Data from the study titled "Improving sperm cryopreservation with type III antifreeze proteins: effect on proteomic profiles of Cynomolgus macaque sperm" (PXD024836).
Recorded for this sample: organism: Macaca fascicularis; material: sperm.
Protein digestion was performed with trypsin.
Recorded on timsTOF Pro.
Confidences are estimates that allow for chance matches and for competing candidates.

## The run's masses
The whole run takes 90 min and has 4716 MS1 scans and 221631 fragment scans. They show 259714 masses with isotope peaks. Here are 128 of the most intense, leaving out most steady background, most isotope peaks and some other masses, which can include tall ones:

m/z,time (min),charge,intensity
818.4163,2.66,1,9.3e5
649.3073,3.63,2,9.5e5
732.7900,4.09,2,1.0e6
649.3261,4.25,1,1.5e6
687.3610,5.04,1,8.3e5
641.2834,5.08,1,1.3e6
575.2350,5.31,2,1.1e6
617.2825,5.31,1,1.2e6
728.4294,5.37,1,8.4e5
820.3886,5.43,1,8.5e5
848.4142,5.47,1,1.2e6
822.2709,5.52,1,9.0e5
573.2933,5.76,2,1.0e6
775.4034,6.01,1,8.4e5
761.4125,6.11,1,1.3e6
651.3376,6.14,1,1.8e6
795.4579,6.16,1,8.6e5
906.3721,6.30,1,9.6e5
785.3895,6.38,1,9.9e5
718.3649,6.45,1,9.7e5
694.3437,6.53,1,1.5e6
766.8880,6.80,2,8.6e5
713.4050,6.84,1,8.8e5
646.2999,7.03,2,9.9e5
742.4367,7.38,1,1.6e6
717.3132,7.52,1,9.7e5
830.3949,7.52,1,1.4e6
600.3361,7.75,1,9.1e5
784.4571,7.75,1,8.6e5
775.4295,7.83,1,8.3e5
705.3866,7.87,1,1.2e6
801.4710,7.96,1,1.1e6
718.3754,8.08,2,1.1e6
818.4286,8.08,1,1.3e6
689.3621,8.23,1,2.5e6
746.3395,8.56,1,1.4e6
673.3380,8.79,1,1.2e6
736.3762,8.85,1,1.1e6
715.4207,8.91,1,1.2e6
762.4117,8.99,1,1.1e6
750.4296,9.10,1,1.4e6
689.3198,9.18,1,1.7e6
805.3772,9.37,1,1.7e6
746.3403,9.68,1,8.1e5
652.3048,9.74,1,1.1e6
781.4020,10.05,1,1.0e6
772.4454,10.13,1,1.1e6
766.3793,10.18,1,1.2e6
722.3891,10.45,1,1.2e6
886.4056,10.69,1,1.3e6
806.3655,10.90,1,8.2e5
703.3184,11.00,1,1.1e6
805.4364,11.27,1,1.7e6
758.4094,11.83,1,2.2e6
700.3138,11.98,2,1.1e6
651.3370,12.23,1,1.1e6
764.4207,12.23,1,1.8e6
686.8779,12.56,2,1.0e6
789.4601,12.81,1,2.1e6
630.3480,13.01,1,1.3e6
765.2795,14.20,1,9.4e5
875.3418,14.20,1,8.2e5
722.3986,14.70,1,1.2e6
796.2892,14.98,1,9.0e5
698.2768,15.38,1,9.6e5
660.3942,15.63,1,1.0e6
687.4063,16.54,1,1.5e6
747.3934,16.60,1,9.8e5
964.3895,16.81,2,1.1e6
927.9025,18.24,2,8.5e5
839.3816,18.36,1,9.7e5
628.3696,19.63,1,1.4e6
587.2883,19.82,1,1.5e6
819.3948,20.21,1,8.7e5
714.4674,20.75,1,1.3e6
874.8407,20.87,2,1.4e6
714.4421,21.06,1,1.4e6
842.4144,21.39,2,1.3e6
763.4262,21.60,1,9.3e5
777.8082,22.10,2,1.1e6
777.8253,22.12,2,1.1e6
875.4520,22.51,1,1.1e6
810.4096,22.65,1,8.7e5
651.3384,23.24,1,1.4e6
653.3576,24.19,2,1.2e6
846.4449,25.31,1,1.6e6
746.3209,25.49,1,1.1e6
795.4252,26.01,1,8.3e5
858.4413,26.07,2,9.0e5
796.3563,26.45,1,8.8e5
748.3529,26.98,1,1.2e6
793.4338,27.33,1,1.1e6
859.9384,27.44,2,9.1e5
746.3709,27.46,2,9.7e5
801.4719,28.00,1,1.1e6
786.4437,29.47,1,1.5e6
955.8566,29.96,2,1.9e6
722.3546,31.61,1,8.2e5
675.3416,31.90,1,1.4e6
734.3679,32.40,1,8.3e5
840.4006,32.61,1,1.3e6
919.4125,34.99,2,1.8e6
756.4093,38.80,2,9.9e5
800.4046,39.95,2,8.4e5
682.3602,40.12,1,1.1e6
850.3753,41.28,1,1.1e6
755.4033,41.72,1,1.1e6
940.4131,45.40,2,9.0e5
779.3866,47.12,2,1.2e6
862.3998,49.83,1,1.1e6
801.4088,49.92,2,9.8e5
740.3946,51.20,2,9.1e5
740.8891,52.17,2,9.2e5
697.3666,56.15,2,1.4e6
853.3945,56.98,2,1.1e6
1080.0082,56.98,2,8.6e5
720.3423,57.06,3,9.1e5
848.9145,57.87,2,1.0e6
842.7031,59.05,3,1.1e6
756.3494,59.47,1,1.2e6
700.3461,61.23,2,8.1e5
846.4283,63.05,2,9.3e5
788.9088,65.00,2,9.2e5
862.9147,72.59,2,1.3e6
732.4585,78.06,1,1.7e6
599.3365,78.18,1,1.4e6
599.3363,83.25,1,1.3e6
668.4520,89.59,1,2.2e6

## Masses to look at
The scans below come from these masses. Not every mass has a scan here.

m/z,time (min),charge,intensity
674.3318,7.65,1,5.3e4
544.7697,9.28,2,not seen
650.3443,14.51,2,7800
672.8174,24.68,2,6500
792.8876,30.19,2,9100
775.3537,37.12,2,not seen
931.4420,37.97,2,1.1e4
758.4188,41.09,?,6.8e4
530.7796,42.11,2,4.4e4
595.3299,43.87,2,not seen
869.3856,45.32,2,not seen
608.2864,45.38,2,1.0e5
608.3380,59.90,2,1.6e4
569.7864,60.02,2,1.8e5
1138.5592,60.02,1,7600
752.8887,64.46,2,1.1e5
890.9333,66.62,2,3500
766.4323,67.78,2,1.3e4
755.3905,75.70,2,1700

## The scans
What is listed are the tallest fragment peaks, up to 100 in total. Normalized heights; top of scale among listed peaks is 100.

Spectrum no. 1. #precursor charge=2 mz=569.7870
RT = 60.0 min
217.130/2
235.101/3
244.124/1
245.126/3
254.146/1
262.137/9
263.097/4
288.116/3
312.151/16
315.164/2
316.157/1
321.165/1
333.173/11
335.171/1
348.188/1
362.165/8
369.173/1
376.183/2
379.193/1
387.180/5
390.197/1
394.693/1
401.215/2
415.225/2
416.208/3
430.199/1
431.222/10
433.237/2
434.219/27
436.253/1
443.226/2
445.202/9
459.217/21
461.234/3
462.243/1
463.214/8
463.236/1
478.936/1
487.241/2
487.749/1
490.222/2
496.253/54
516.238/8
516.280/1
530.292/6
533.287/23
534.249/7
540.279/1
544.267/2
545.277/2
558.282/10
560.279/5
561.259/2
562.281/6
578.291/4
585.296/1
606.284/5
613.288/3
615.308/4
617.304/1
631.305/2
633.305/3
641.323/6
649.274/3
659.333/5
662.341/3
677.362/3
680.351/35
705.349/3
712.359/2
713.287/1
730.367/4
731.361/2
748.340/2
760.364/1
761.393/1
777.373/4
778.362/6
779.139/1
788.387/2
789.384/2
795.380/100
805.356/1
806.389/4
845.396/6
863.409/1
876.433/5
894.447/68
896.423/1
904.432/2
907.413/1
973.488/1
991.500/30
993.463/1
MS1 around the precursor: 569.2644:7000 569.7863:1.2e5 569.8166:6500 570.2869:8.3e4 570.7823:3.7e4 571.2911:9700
Leading candidate: FPVDFVTADK
Probability correct: 0.99
Fragment ions:
* 217.130 = a2
* 244.124 = y2-H2O
* 245.126 = b2
* 262.137 = y2
* 288.116 = internal TAD
* 312.151 = internal PVD
* 315.164 = y3-H2O
* 333.173 = y3
* 348.188 = internal FVT
* 362.165 = internal VDF
* 387.180 = internal VTAD
* 416.208 = y4-H2O
* 431.222 = a4
* 434.219 = y4
* 459.217 = b4
* 461.234 = internal VDFV
* 463.214 = internal DFVT
* 496.253 = y9++
* 533.287 = y5
* 558.282 = internal PVDFV
* 578.291 = a5
* 606.284 = b5
* 659.333 = internal PVDFVT
* 662.341 = y6-H2O
* 677.362 = a6
* 680.351 = y6
* 705.349 = b6
* 777.373 = y7-H2O
* 788.387 = b7-H2O
* 789.384 = b7-H2O isotope
* 795.380 = y7
* 876.433 = y8-H2O
* 894.447 = y8
* 973.488 = y9-H2O
* 991.500 = y9

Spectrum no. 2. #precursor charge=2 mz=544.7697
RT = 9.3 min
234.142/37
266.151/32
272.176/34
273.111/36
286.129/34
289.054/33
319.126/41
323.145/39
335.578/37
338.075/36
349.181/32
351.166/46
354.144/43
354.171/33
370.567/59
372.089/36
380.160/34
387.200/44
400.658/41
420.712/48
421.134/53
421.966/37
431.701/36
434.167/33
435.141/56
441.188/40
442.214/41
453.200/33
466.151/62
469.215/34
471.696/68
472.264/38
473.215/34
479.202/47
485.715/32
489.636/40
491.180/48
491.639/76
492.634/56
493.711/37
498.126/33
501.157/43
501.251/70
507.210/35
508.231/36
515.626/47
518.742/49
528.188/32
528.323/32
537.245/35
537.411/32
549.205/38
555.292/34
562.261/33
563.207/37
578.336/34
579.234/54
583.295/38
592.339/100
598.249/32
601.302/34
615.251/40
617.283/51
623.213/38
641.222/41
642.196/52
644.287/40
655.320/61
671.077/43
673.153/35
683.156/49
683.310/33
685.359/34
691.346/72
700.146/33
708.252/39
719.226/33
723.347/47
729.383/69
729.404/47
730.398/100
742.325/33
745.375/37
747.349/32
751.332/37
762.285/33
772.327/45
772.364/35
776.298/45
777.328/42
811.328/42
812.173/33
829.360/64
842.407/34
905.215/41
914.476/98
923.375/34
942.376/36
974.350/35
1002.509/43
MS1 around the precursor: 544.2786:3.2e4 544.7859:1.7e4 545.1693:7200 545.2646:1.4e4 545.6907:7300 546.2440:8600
Leading candidate: SSGQHFQGIK
Probability correct: 0.60
Fragment ions:
* 479.202 = b5-H2O
* 592.339 = y5
* 644.287 = b6
* 729.404 = y6
* 772.327 = b7
* 829.360 = b8
* 914.476 = y8

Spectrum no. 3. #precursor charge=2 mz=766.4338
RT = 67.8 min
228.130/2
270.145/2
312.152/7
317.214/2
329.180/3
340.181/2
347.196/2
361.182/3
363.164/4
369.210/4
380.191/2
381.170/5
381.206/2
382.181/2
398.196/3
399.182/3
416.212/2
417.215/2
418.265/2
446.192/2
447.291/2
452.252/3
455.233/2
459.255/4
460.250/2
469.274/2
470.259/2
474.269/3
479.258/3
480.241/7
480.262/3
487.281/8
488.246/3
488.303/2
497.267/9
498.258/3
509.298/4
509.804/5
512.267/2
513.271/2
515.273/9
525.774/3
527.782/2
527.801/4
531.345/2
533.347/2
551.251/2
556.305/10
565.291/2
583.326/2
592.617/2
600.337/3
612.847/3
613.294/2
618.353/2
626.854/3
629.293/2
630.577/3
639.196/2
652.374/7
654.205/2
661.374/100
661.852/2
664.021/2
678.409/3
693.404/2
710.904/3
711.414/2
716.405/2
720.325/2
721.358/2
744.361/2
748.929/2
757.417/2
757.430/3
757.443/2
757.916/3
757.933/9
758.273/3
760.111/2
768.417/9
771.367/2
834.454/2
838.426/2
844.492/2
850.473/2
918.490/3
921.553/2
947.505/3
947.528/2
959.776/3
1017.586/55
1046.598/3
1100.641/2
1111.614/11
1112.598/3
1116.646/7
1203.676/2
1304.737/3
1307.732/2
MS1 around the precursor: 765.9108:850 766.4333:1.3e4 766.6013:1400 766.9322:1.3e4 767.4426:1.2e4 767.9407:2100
Leading candidate: QVTSVPELFLTAVK
Probability correct: 0.99
Fragment ions:
* 228.130 = b2
* 312.152 = b3-NH3
* 317.214 = y3
* 329.180 = b3
* 340.181 = internal PEL
* 398.196 = b4-H2O
* 399.182 = b4-NH3
* 416.212 = b4
* 418.265 = y4
* 452.252 = y8-NH3++
* 487.281 = a5
* 497.267 = b5-H2O
* 498.258 = b5-NH3
* 509.298 = y9++
* 509.804 = y9++ isotope
* 515.273 = b5
* 531.345 = y5
* 661.374 = y6-NH3
* 678.409 = y6
* 693.404 = y13-H2O++
* 757.430 = p-H2O++
* 757.933 = p-NH3++
* 1017.586 = y9
* 1116.646 = y10
* 1203.676 = y11
* 1304.737 = y12

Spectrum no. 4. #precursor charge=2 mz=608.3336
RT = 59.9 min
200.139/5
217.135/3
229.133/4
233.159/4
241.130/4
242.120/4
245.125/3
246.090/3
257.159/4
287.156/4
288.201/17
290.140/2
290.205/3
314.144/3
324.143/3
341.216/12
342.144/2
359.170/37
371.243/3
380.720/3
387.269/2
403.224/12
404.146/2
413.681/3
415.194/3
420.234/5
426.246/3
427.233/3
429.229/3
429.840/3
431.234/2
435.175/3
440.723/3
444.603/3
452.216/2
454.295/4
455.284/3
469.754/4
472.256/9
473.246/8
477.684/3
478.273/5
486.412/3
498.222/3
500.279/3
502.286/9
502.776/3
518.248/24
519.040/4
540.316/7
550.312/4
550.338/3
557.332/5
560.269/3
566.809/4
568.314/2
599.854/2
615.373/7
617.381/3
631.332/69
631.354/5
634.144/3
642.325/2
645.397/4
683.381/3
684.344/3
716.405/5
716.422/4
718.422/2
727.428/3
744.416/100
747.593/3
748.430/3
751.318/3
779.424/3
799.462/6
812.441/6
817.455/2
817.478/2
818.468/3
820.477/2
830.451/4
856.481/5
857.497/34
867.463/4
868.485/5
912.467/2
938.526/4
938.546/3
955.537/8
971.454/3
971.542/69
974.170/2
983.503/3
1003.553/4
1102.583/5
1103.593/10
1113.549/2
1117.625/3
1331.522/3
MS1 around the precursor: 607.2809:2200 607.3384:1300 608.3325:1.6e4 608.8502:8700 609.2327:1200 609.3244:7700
Leading candidate: LMNLLIDDIR
Probability correct: 0.99
Fragment ions:
* 217.135 = a2
* 245.125 = b2
* 246.090 = internal MN
* 288.201 = y2
* 341.216 = internal NLL
* 342.144 = b3-NH3
* 359.170 = b3
* 403.224 = y3
* 454.295 = internal NLLI
* 472.256 = b4
* 518.248 = y4
* 568.314 = b5-NH3
* 631.332 = y5
* 744.416 = y6
* 857.497 = y7
* 971.542 = y8
* 1102.583 = y9

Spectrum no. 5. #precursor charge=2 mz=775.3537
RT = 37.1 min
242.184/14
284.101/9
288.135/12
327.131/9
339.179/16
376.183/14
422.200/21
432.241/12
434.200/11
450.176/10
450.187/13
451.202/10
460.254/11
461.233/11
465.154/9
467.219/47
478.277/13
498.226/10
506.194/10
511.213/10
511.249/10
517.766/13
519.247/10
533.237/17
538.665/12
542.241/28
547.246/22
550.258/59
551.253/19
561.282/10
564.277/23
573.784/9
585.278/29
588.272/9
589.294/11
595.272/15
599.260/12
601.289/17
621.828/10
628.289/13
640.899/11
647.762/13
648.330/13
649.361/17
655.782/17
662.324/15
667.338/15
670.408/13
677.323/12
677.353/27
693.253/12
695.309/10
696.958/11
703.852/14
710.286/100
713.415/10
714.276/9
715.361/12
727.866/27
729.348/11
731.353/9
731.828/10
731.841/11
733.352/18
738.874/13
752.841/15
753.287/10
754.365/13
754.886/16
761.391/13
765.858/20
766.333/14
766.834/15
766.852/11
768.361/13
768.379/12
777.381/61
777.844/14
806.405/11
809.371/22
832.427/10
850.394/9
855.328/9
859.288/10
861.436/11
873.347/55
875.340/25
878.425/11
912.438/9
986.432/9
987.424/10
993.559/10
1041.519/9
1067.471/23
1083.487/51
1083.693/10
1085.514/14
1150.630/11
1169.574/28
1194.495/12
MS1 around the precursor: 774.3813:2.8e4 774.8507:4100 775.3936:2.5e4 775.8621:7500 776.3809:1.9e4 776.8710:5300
Leading candidate: N(-nh3)ALANPLYC(cam)PDYR
Probability correct: 0.50
Competing matches: NALAN(-nh3)PLYC(cam)PDYR, probability 0.20
These differ only in where the modification sits.
Fragment ions (first sequence):
* 450.187 = b5-NH3
* 467.219 = b5
* 533.237 = y4-NH3
* 542.241 = y8++
* 547.246 = b6-NH3
* 550.258 = y4
* 564.277 = b6
* 599.260 = y9++
* 649.361 = a7
* 677.353 = b7
* 693.253 = y5-NH3
* 710.286 = y5
* 766.333 = p-H2O++
* 766.834 = p-H2O++ isotope
* 766.852 = p-NH3++
* 855.328 = y6-H2O
* 873.347 = y6
* 986.432 = y7
* 1083.487 = y8
* 1194.495 = b11-H2O

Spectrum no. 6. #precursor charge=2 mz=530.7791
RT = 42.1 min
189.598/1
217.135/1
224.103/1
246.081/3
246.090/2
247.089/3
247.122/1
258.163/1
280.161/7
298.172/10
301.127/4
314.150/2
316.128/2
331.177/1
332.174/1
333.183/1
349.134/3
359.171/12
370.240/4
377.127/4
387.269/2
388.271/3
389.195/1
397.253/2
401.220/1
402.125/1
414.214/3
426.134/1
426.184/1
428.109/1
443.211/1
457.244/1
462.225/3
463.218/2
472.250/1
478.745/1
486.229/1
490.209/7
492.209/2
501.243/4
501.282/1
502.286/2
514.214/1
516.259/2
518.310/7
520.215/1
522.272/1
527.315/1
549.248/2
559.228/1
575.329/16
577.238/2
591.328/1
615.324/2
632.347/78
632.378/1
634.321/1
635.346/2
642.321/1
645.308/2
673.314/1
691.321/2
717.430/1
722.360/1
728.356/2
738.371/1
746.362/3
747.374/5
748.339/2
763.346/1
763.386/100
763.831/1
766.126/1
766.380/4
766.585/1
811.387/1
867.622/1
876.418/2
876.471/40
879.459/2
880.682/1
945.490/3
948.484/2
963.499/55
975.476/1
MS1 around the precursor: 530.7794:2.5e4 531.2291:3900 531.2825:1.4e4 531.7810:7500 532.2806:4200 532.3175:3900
Leading candidate: PSIMGGMIVR
Probability correct: 0.99
Fragment ions:
* 246.090 = internal MGG
* 280.161 = b3-H2O
* 298.172 = b3
* 359.171 = internal IMGG
* 370.240 = y3-NH3
* 377.127 = internal MGGM
* 387.269 = y3
* 401.220 = internal GMIV
* 486.229 = b5
* 501.282 = y4-NH3
* 518.310 = y4
* 522.272 = p-NH3++
* 575.329 = y5
* 615.324 = y6-NH3
* 632.347 = y6
* 746.362 = y7-NH3
* 763.386 = y7
* 876.471 = y8
* 945.490 = y9-H2O
* 963.499 = y9

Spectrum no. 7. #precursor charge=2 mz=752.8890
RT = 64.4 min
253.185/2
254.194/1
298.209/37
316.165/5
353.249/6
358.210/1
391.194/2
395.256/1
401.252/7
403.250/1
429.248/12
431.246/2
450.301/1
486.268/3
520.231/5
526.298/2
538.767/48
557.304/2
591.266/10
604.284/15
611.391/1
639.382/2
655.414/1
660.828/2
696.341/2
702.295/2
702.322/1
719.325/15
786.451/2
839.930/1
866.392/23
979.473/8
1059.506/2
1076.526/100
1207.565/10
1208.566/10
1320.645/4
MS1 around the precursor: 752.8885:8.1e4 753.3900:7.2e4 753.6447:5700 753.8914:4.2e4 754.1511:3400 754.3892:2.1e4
Leading candidate: IALMPLFQAETDR
Probability correct: 0.99
Fragment ions:
* 298.209 = b3
* 316.165 = internal ALM
* 358.210 = internal PLF
* 401.252 = a4
* 429.248 = b4
* 486.268 = internal PLFQ
* 520.231 = y4
* 526.298 = b5
* 538.767 = y9++
* 557.304 = internal PLFQA
* 591.266 = y5
* 604.284 = y10++
* 611.391 = a6
* 639.382 = b6
* 660.828 = y11++
* 696.341 = y12++
* 702.295 = y6-NH3
* 719.325 = y6
* 786.451 = b7
* 866.392 = y7
* 979.473 = y8
* 1059.506 = y9-NH3
* 1076.526 = y9
* 1207.565 = y10
* 1208.566 = y10 isotope
* 1320.645 = y11

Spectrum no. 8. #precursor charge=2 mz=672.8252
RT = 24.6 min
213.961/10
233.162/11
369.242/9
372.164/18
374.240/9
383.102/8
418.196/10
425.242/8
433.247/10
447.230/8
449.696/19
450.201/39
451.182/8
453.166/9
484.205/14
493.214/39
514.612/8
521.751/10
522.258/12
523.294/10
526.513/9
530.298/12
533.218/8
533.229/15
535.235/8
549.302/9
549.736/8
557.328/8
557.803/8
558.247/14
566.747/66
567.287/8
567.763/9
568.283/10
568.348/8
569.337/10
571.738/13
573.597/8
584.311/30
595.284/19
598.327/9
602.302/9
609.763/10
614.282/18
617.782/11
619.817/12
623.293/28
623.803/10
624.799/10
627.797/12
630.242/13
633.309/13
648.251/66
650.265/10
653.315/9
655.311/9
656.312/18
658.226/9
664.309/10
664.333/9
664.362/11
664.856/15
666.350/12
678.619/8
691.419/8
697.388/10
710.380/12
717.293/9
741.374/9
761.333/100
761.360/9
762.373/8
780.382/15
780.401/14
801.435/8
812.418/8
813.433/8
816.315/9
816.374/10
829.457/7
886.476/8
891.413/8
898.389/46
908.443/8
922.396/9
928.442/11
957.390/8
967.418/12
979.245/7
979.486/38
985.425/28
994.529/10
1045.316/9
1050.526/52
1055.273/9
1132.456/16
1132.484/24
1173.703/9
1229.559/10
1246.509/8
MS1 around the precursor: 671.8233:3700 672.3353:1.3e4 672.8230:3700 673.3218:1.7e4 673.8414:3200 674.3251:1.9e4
Leading candidate: MGKGIPLDDQDR
Probability correct: 0.80
Competing matches: MGKGPILDDQDR, probability 0.10
Two adjacent residues could be the other way round.
Fragment ions (first sequence):
* 372.164 = y6-H2O++
* 418.196 = y3
* 533.229 = y4
* 567.287 = b6-NH3
* 584.311 = b6
* 630.242 = y5-H2O
* 648.251 = y5
* 664.309 = p-NH3++
* 697.388 = b7
* 761.333 = y6
* 812.418 = b8

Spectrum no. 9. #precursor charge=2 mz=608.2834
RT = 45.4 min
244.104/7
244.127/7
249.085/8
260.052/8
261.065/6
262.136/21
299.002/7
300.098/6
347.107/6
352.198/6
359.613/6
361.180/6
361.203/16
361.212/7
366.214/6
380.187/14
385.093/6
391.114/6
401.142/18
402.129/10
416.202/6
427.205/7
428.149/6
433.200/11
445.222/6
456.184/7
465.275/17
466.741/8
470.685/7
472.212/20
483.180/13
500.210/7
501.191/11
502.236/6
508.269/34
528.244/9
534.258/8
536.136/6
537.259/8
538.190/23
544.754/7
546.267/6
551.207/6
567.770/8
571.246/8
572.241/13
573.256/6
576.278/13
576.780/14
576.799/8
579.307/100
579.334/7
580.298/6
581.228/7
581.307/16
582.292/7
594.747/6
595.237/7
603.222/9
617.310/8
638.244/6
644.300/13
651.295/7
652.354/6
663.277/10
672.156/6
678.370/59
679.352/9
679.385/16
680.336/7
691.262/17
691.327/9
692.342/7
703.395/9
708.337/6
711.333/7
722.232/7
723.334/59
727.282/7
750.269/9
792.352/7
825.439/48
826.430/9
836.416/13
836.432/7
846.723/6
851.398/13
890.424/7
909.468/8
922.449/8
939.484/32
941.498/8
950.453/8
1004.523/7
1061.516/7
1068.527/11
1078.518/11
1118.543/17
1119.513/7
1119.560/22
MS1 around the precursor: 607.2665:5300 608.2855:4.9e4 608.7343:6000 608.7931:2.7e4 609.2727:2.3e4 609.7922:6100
Leading candidate: M(ox)ENFVAFVDK
Probability correct: 0.99
Fragment ions:
* 244.127 = y2-H2O
* 249.085 = a2
* 262.136 = y2
* 361.180 = internal NFV
* 361.203 = y3
* 433.200 = internal AFVD
* 508.269 = y4
* 538.190 = b4
* 573.256 = b5-CH4SO
* 579.307 = y5
* 644.300 = b6-CH4SO
* 678.370 = y6
* 691.262 = b6-NH3
* 825.439 = y7
* 890.424 = b8-CH4SO
* 922.449 = y8-NH3
* 939.484 = y8
* 1068.527 = y9

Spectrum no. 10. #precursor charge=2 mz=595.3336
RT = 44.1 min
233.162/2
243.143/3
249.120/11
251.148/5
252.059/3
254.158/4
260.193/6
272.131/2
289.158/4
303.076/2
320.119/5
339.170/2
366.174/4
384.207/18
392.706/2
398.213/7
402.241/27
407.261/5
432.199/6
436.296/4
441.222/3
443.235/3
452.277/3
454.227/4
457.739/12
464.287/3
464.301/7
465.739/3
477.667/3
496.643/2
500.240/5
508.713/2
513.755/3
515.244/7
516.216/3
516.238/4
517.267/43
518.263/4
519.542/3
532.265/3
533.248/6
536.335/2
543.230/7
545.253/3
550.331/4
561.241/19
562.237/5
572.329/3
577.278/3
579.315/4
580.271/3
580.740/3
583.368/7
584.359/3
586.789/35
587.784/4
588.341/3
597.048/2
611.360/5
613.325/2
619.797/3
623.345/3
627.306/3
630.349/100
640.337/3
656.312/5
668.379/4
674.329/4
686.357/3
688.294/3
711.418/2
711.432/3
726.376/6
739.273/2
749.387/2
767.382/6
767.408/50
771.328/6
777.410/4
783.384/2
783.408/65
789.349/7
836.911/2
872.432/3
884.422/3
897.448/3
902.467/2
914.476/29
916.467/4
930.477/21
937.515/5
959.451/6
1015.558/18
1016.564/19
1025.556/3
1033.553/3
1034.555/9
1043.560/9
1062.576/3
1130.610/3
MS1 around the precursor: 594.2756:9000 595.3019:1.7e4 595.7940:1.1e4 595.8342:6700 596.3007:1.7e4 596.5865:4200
Leading candidate: RPPIFGDFLK
Probability correct: 0.99
Fragment ions:
* 254.158 = b2
* 260.193 = y2
* 320.119 = internal FGD
* 407.261 = y3
* 436.296 = a4
* 464.301 = b4
* 465.739 = b8++
* 579.315 = y5
* 583.368 = a5
* 611.360 = b5
* 627.306 = internal PPIFGD
* 668.379 = b6
* 726.376 = y6
* 783.408 = b7
* 930.477 = b8
* 1015.558 = y9-H2O
* 1016.564 = y9-H2O isotope
* 1025.556 = b9-H2O
* 1033.553 = y9
* 1043.560 = b9
Probable second peptide in the scan: EFFHIDIGGR [z=2] - y3 289.158, y4 402.241, y5 517.267, b4 561.241, y6 630.349, y7 767.408, b6 789.349, y8 914.476, b8 959.451

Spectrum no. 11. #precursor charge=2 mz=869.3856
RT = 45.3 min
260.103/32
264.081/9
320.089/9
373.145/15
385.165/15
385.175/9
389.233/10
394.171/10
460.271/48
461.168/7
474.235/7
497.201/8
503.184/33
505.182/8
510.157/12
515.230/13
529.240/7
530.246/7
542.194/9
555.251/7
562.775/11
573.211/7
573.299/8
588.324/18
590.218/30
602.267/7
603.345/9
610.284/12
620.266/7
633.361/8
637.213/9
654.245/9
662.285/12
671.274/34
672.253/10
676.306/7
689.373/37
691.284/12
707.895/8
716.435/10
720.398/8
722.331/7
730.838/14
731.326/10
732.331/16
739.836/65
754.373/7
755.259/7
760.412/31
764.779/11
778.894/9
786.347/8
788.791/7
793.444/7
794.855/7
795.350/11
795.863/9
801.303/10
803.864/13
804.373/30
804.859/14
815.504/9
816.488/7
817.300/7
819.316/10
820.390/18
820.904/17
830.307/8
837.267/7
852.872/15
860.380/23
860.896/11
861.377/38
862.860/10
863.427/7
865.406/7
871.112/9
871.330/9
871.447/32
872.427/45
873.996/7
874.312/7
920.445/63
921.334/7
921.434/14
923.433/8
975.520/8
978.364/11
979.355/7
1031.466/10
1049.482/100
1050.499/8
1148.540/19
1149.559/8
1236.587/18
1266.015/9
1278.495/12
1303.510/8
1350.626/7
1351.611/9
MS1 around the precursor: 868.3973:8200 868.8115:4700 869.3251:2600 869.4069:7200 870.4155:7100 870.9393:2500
Leading candidate: MQQDSVEC(cam)ATQALEK
Probability correct: 0.99
Fragment ions:
* 260.103 = b2
* 389.233 = y3
* 460.271 = y4
* 503.184 = b4
* 588.324 = y5
* 590.218 = b5
* 671.274 = b6-H2O
* 672.253 = b6-NH3
* 689.373 = y6
* 730.838 = y13-H2O++
* 731.326 = y13-NH3++
* 739.836 = y13++
* 760.412 = y7
* 794.855 = y14-H2O++
* 795.350 = y14-NH3++
* 801.303 = b7-NH3
* 803.864 = y14++
* 860.380 = p-H2O++
* 920.445 = y8
* 978.364 = b8
* 1031.466 = y9-H2O
* 1049.482 = y9
* 1148.540 = y10
* 1278.495 = b11

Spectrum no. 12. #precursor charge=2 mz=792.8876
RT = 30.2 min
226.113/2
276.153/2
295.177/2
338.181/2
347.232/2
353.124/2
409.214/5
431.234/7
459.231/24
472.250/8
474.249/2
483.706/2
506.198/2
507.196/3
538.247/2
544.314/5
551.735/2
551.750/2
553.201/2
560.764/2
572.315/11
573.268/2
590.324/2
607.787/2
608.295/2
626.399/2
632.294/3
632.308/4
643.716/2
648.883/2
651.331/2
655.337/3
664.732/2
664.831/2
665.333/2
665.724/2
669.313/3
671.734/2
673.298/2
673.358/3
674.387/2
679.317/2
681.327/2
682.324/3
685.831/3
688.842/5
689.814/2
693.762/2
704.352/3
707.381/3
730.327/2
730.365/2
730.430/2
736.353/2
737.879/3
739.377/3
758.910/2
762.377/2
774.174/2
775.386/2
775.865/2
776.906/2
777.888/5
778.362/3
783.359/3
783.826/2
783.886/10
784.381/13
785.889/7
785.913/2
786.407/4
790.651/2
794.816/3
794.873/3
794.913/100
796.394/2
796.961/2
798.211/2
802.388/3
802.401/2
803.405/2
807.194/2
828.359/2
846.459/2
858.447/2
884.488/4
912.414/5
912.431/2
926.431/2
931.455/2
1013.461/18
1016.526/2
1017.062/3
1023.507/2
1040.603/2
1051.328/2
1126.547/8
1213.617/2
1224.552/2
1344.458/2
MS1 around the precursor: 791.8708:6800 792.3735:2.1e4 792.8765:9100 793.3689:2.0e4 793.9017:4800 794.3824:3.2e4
Leading candidate: (pyro)-EPLHITETC(cam)LAYR
Probability correct: 0.70
Fragment ions:
* 338.181 = y2
* 409.214 = y3
* 431.234 = a4
* 459.231 = b4
* 572.315 = b5
* 632.308 = y10++
* 655.337 = b6-H2O
* 673.358 = b6
* 682.324 = y5
* 688.842 = y11++
* 783.359 = y6
* 783.886 = p-H2O++
* 784.381 = p-NH3++
* 802.401 = b7
* 912.431 = y7
* 1013.461 = y8
* 1126.547 = y9

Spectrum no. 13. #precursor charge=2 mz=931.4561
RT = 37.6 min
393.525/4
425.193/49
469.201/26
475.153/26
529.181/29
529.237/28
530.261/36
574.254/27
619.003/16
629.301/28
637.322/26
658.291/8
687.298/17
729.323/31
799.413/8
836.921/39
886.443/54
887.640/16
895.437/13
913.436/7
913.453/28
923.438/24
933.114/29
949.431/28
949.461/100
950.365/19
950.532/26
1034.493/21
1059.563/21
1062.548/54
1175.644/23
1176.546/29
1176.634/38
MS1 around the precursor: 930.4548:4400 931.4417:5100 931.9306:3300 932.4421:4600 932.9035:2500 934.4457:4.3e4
Leading candidate: AADTQEALLPSQASGFAGK
Probability correct: 0.60
Fragment ions:
* 469.201 = b5-H2O
* 637.322 = y7
* 687.298 = b7
* 895.437 = b9-H2O
* 913.453 = b9
* 949.461 = y10
* 1062.548 = y11
* 1175.644 = y12

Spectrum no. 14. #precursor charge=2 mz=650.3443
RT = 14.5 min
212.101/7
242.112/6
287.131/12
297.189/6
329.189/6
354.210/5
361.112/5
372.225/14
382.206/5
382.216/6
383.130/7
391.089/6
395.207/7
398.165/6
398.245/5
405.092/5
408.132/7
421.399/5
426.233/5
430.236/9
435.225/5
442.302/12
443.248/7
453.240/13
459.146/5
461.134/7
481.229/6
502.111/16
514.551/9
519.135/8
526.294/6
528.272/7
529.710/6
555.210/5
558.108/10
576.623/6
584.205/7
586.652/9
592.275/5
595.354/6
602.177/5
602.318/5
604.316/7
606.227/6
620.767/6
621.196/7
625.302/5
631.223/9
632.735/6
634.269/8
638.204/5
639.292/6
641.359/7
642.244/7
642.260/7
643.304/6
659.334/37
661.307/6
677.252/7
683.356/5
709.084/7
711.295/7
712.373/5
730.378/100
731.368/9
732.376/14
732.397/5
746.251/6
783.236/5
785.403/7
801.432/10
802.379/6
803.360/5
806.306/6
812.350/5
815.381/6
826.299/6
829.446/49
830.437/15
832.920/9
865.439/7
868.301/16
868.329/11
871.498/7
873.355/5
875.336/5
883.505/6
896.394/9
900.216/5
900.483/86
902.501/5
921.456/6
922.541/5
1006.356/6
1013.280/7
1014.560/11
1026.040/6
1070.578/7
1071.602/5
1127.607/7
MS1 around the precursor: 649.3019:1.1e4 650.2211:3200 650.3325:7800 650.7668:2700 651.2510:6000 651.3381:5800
Leading candidate: TAGGIAVAGTATGPR
Probability correct: 0.99
Fragment ions:
* 212.101 = b3-H2O
* 287.131 = b4
* 329.189 = y3
* 382.206 = b5-H2O
* 430.236 = y4
* 453.240 = b6-H2O
* 602.318 = y6
* 641.359 = b8
* 659.334 = y7
* 712.373 = y8-H2O
* 730.378 = y8
* 829.446 = y9
* 900.483 = y10
* 1070.578 = y12
* 1127.607 = y13

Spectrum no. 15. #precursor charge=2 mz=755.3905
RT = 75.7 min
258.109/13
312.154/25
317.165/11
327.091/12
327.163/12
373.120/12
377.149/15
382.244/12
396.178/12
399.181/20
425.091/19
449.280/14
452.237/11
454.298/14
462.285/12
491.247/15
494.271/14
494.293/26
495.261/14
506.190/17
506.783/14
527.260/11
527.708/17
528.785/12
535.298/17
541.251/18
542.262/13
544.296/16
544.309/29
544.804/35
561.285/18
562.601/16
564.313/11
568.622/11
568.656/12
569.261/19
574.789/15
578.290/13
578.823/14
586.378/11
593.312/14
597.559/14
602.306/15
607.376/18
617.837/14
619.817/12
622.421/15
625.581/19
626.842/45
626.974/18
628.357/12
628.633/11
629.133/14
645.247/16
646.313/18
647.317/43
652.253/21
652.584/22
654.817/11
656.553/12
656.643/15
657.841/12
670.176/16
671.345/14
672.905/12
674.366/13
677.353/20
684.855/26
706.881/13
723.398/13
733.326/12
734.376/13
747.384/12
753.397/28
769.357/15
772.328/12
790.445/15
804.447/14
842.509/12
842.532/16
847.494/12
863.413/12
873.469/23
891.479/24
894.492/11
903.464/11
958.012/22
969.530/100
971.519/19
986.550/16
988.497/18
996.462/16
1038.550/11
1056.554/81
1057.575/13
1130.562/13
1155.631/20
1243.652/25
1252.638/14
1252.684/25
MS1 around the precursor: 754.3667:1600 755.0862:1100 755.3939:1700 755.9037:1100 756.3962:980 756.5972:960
Leading candidate: AADPVSPLLHELTF
Probability correct: 0.99
Fragment ions:
* 258.109 = b3
* 312.154 = internal DPV
* 399.181 = internal DPVS
* 491.247 = y4-H2O
* 494.293 = internal PVSPL
* 528.785 = y9++
* 541.251 = b6
* 607.376 = internal PVSPLL
* 617.837 = y11-H2O++
* 626.842 = y11++
* 646.313 = y5
* 969.530 = y8
* 1038.550 = y9-H2O
* 1056.554 = y9
* 1130.562 = b11
* 1155.631 = y10
* 1243.652 = b12
* 1252.684 = y11

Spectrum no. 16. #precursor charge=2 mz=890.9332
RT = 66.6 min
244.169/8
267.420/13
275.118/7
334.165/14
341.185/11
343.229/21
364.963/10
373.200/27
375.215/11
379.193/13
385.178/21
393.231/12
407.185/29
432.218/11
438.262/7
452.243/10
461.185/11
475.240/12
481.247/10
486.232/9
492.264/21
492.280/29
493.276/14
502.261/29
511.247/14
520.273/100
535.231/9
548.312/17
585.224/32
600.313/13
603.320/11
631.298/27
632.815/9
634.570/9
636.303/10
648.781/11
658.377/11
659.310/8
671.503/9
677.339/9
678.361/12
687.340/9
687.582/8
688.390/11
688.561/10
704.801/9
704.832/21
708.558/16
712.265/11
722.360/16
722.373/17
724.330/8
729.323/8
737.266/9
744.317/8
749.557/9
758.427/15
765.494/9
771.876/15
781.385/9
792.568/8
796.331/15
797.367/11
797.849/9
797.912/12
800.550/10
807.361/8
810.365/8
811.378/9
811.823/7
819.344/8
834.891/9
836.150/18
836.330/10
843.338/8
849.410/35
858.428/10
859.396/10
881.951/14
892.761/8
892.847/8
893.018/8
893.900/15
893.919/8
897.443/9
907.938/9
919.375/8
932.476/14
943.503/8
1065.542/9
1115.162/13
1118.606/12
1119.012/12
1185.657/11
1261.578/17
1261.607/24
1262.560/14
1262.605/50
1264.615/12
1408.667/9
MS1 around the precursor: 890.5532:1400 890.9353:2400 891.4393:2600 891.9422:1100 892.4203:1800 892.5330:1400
Leading candidate: not identified

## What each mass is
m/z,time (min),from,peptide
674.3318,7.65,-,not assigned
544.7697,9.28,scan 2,SSGQHFQGIK (uncertain)
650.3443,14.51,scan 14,TAGGIAVAGTATGPR
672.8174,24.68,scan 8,MGKGIPLDDQDR (uncertain)
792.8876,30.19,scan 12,(pyro)-EPLHITETC(cam)LAYR (uncertain)
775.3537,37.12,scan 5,N(-nh3)ALANPLYC(cam)PDYR (uncertain)
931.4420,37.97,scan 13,AADTQEALLPSQASGFAGK (uncertain)
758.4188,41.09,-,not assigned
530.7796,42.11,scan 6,PSIMGGMIVR
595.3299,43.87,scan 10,RPPIFGDFLK
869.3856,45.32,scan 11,MQQDSVEC(cam)ATQALEK
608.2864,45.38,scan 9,M(ox)ENFVAFVDK
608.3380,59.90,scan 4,LMNLLIDDIR
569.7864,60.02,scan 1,FPVDFVTADK
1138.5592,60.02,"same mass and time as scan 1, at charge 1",FPVDFVTADK
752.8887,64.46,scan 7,IALMPLFQAETDR
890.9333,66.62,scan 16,not assigned
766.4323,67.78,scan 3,QVTSVPELFLTAVK
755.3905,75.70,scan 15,AADPVSPLLHELTF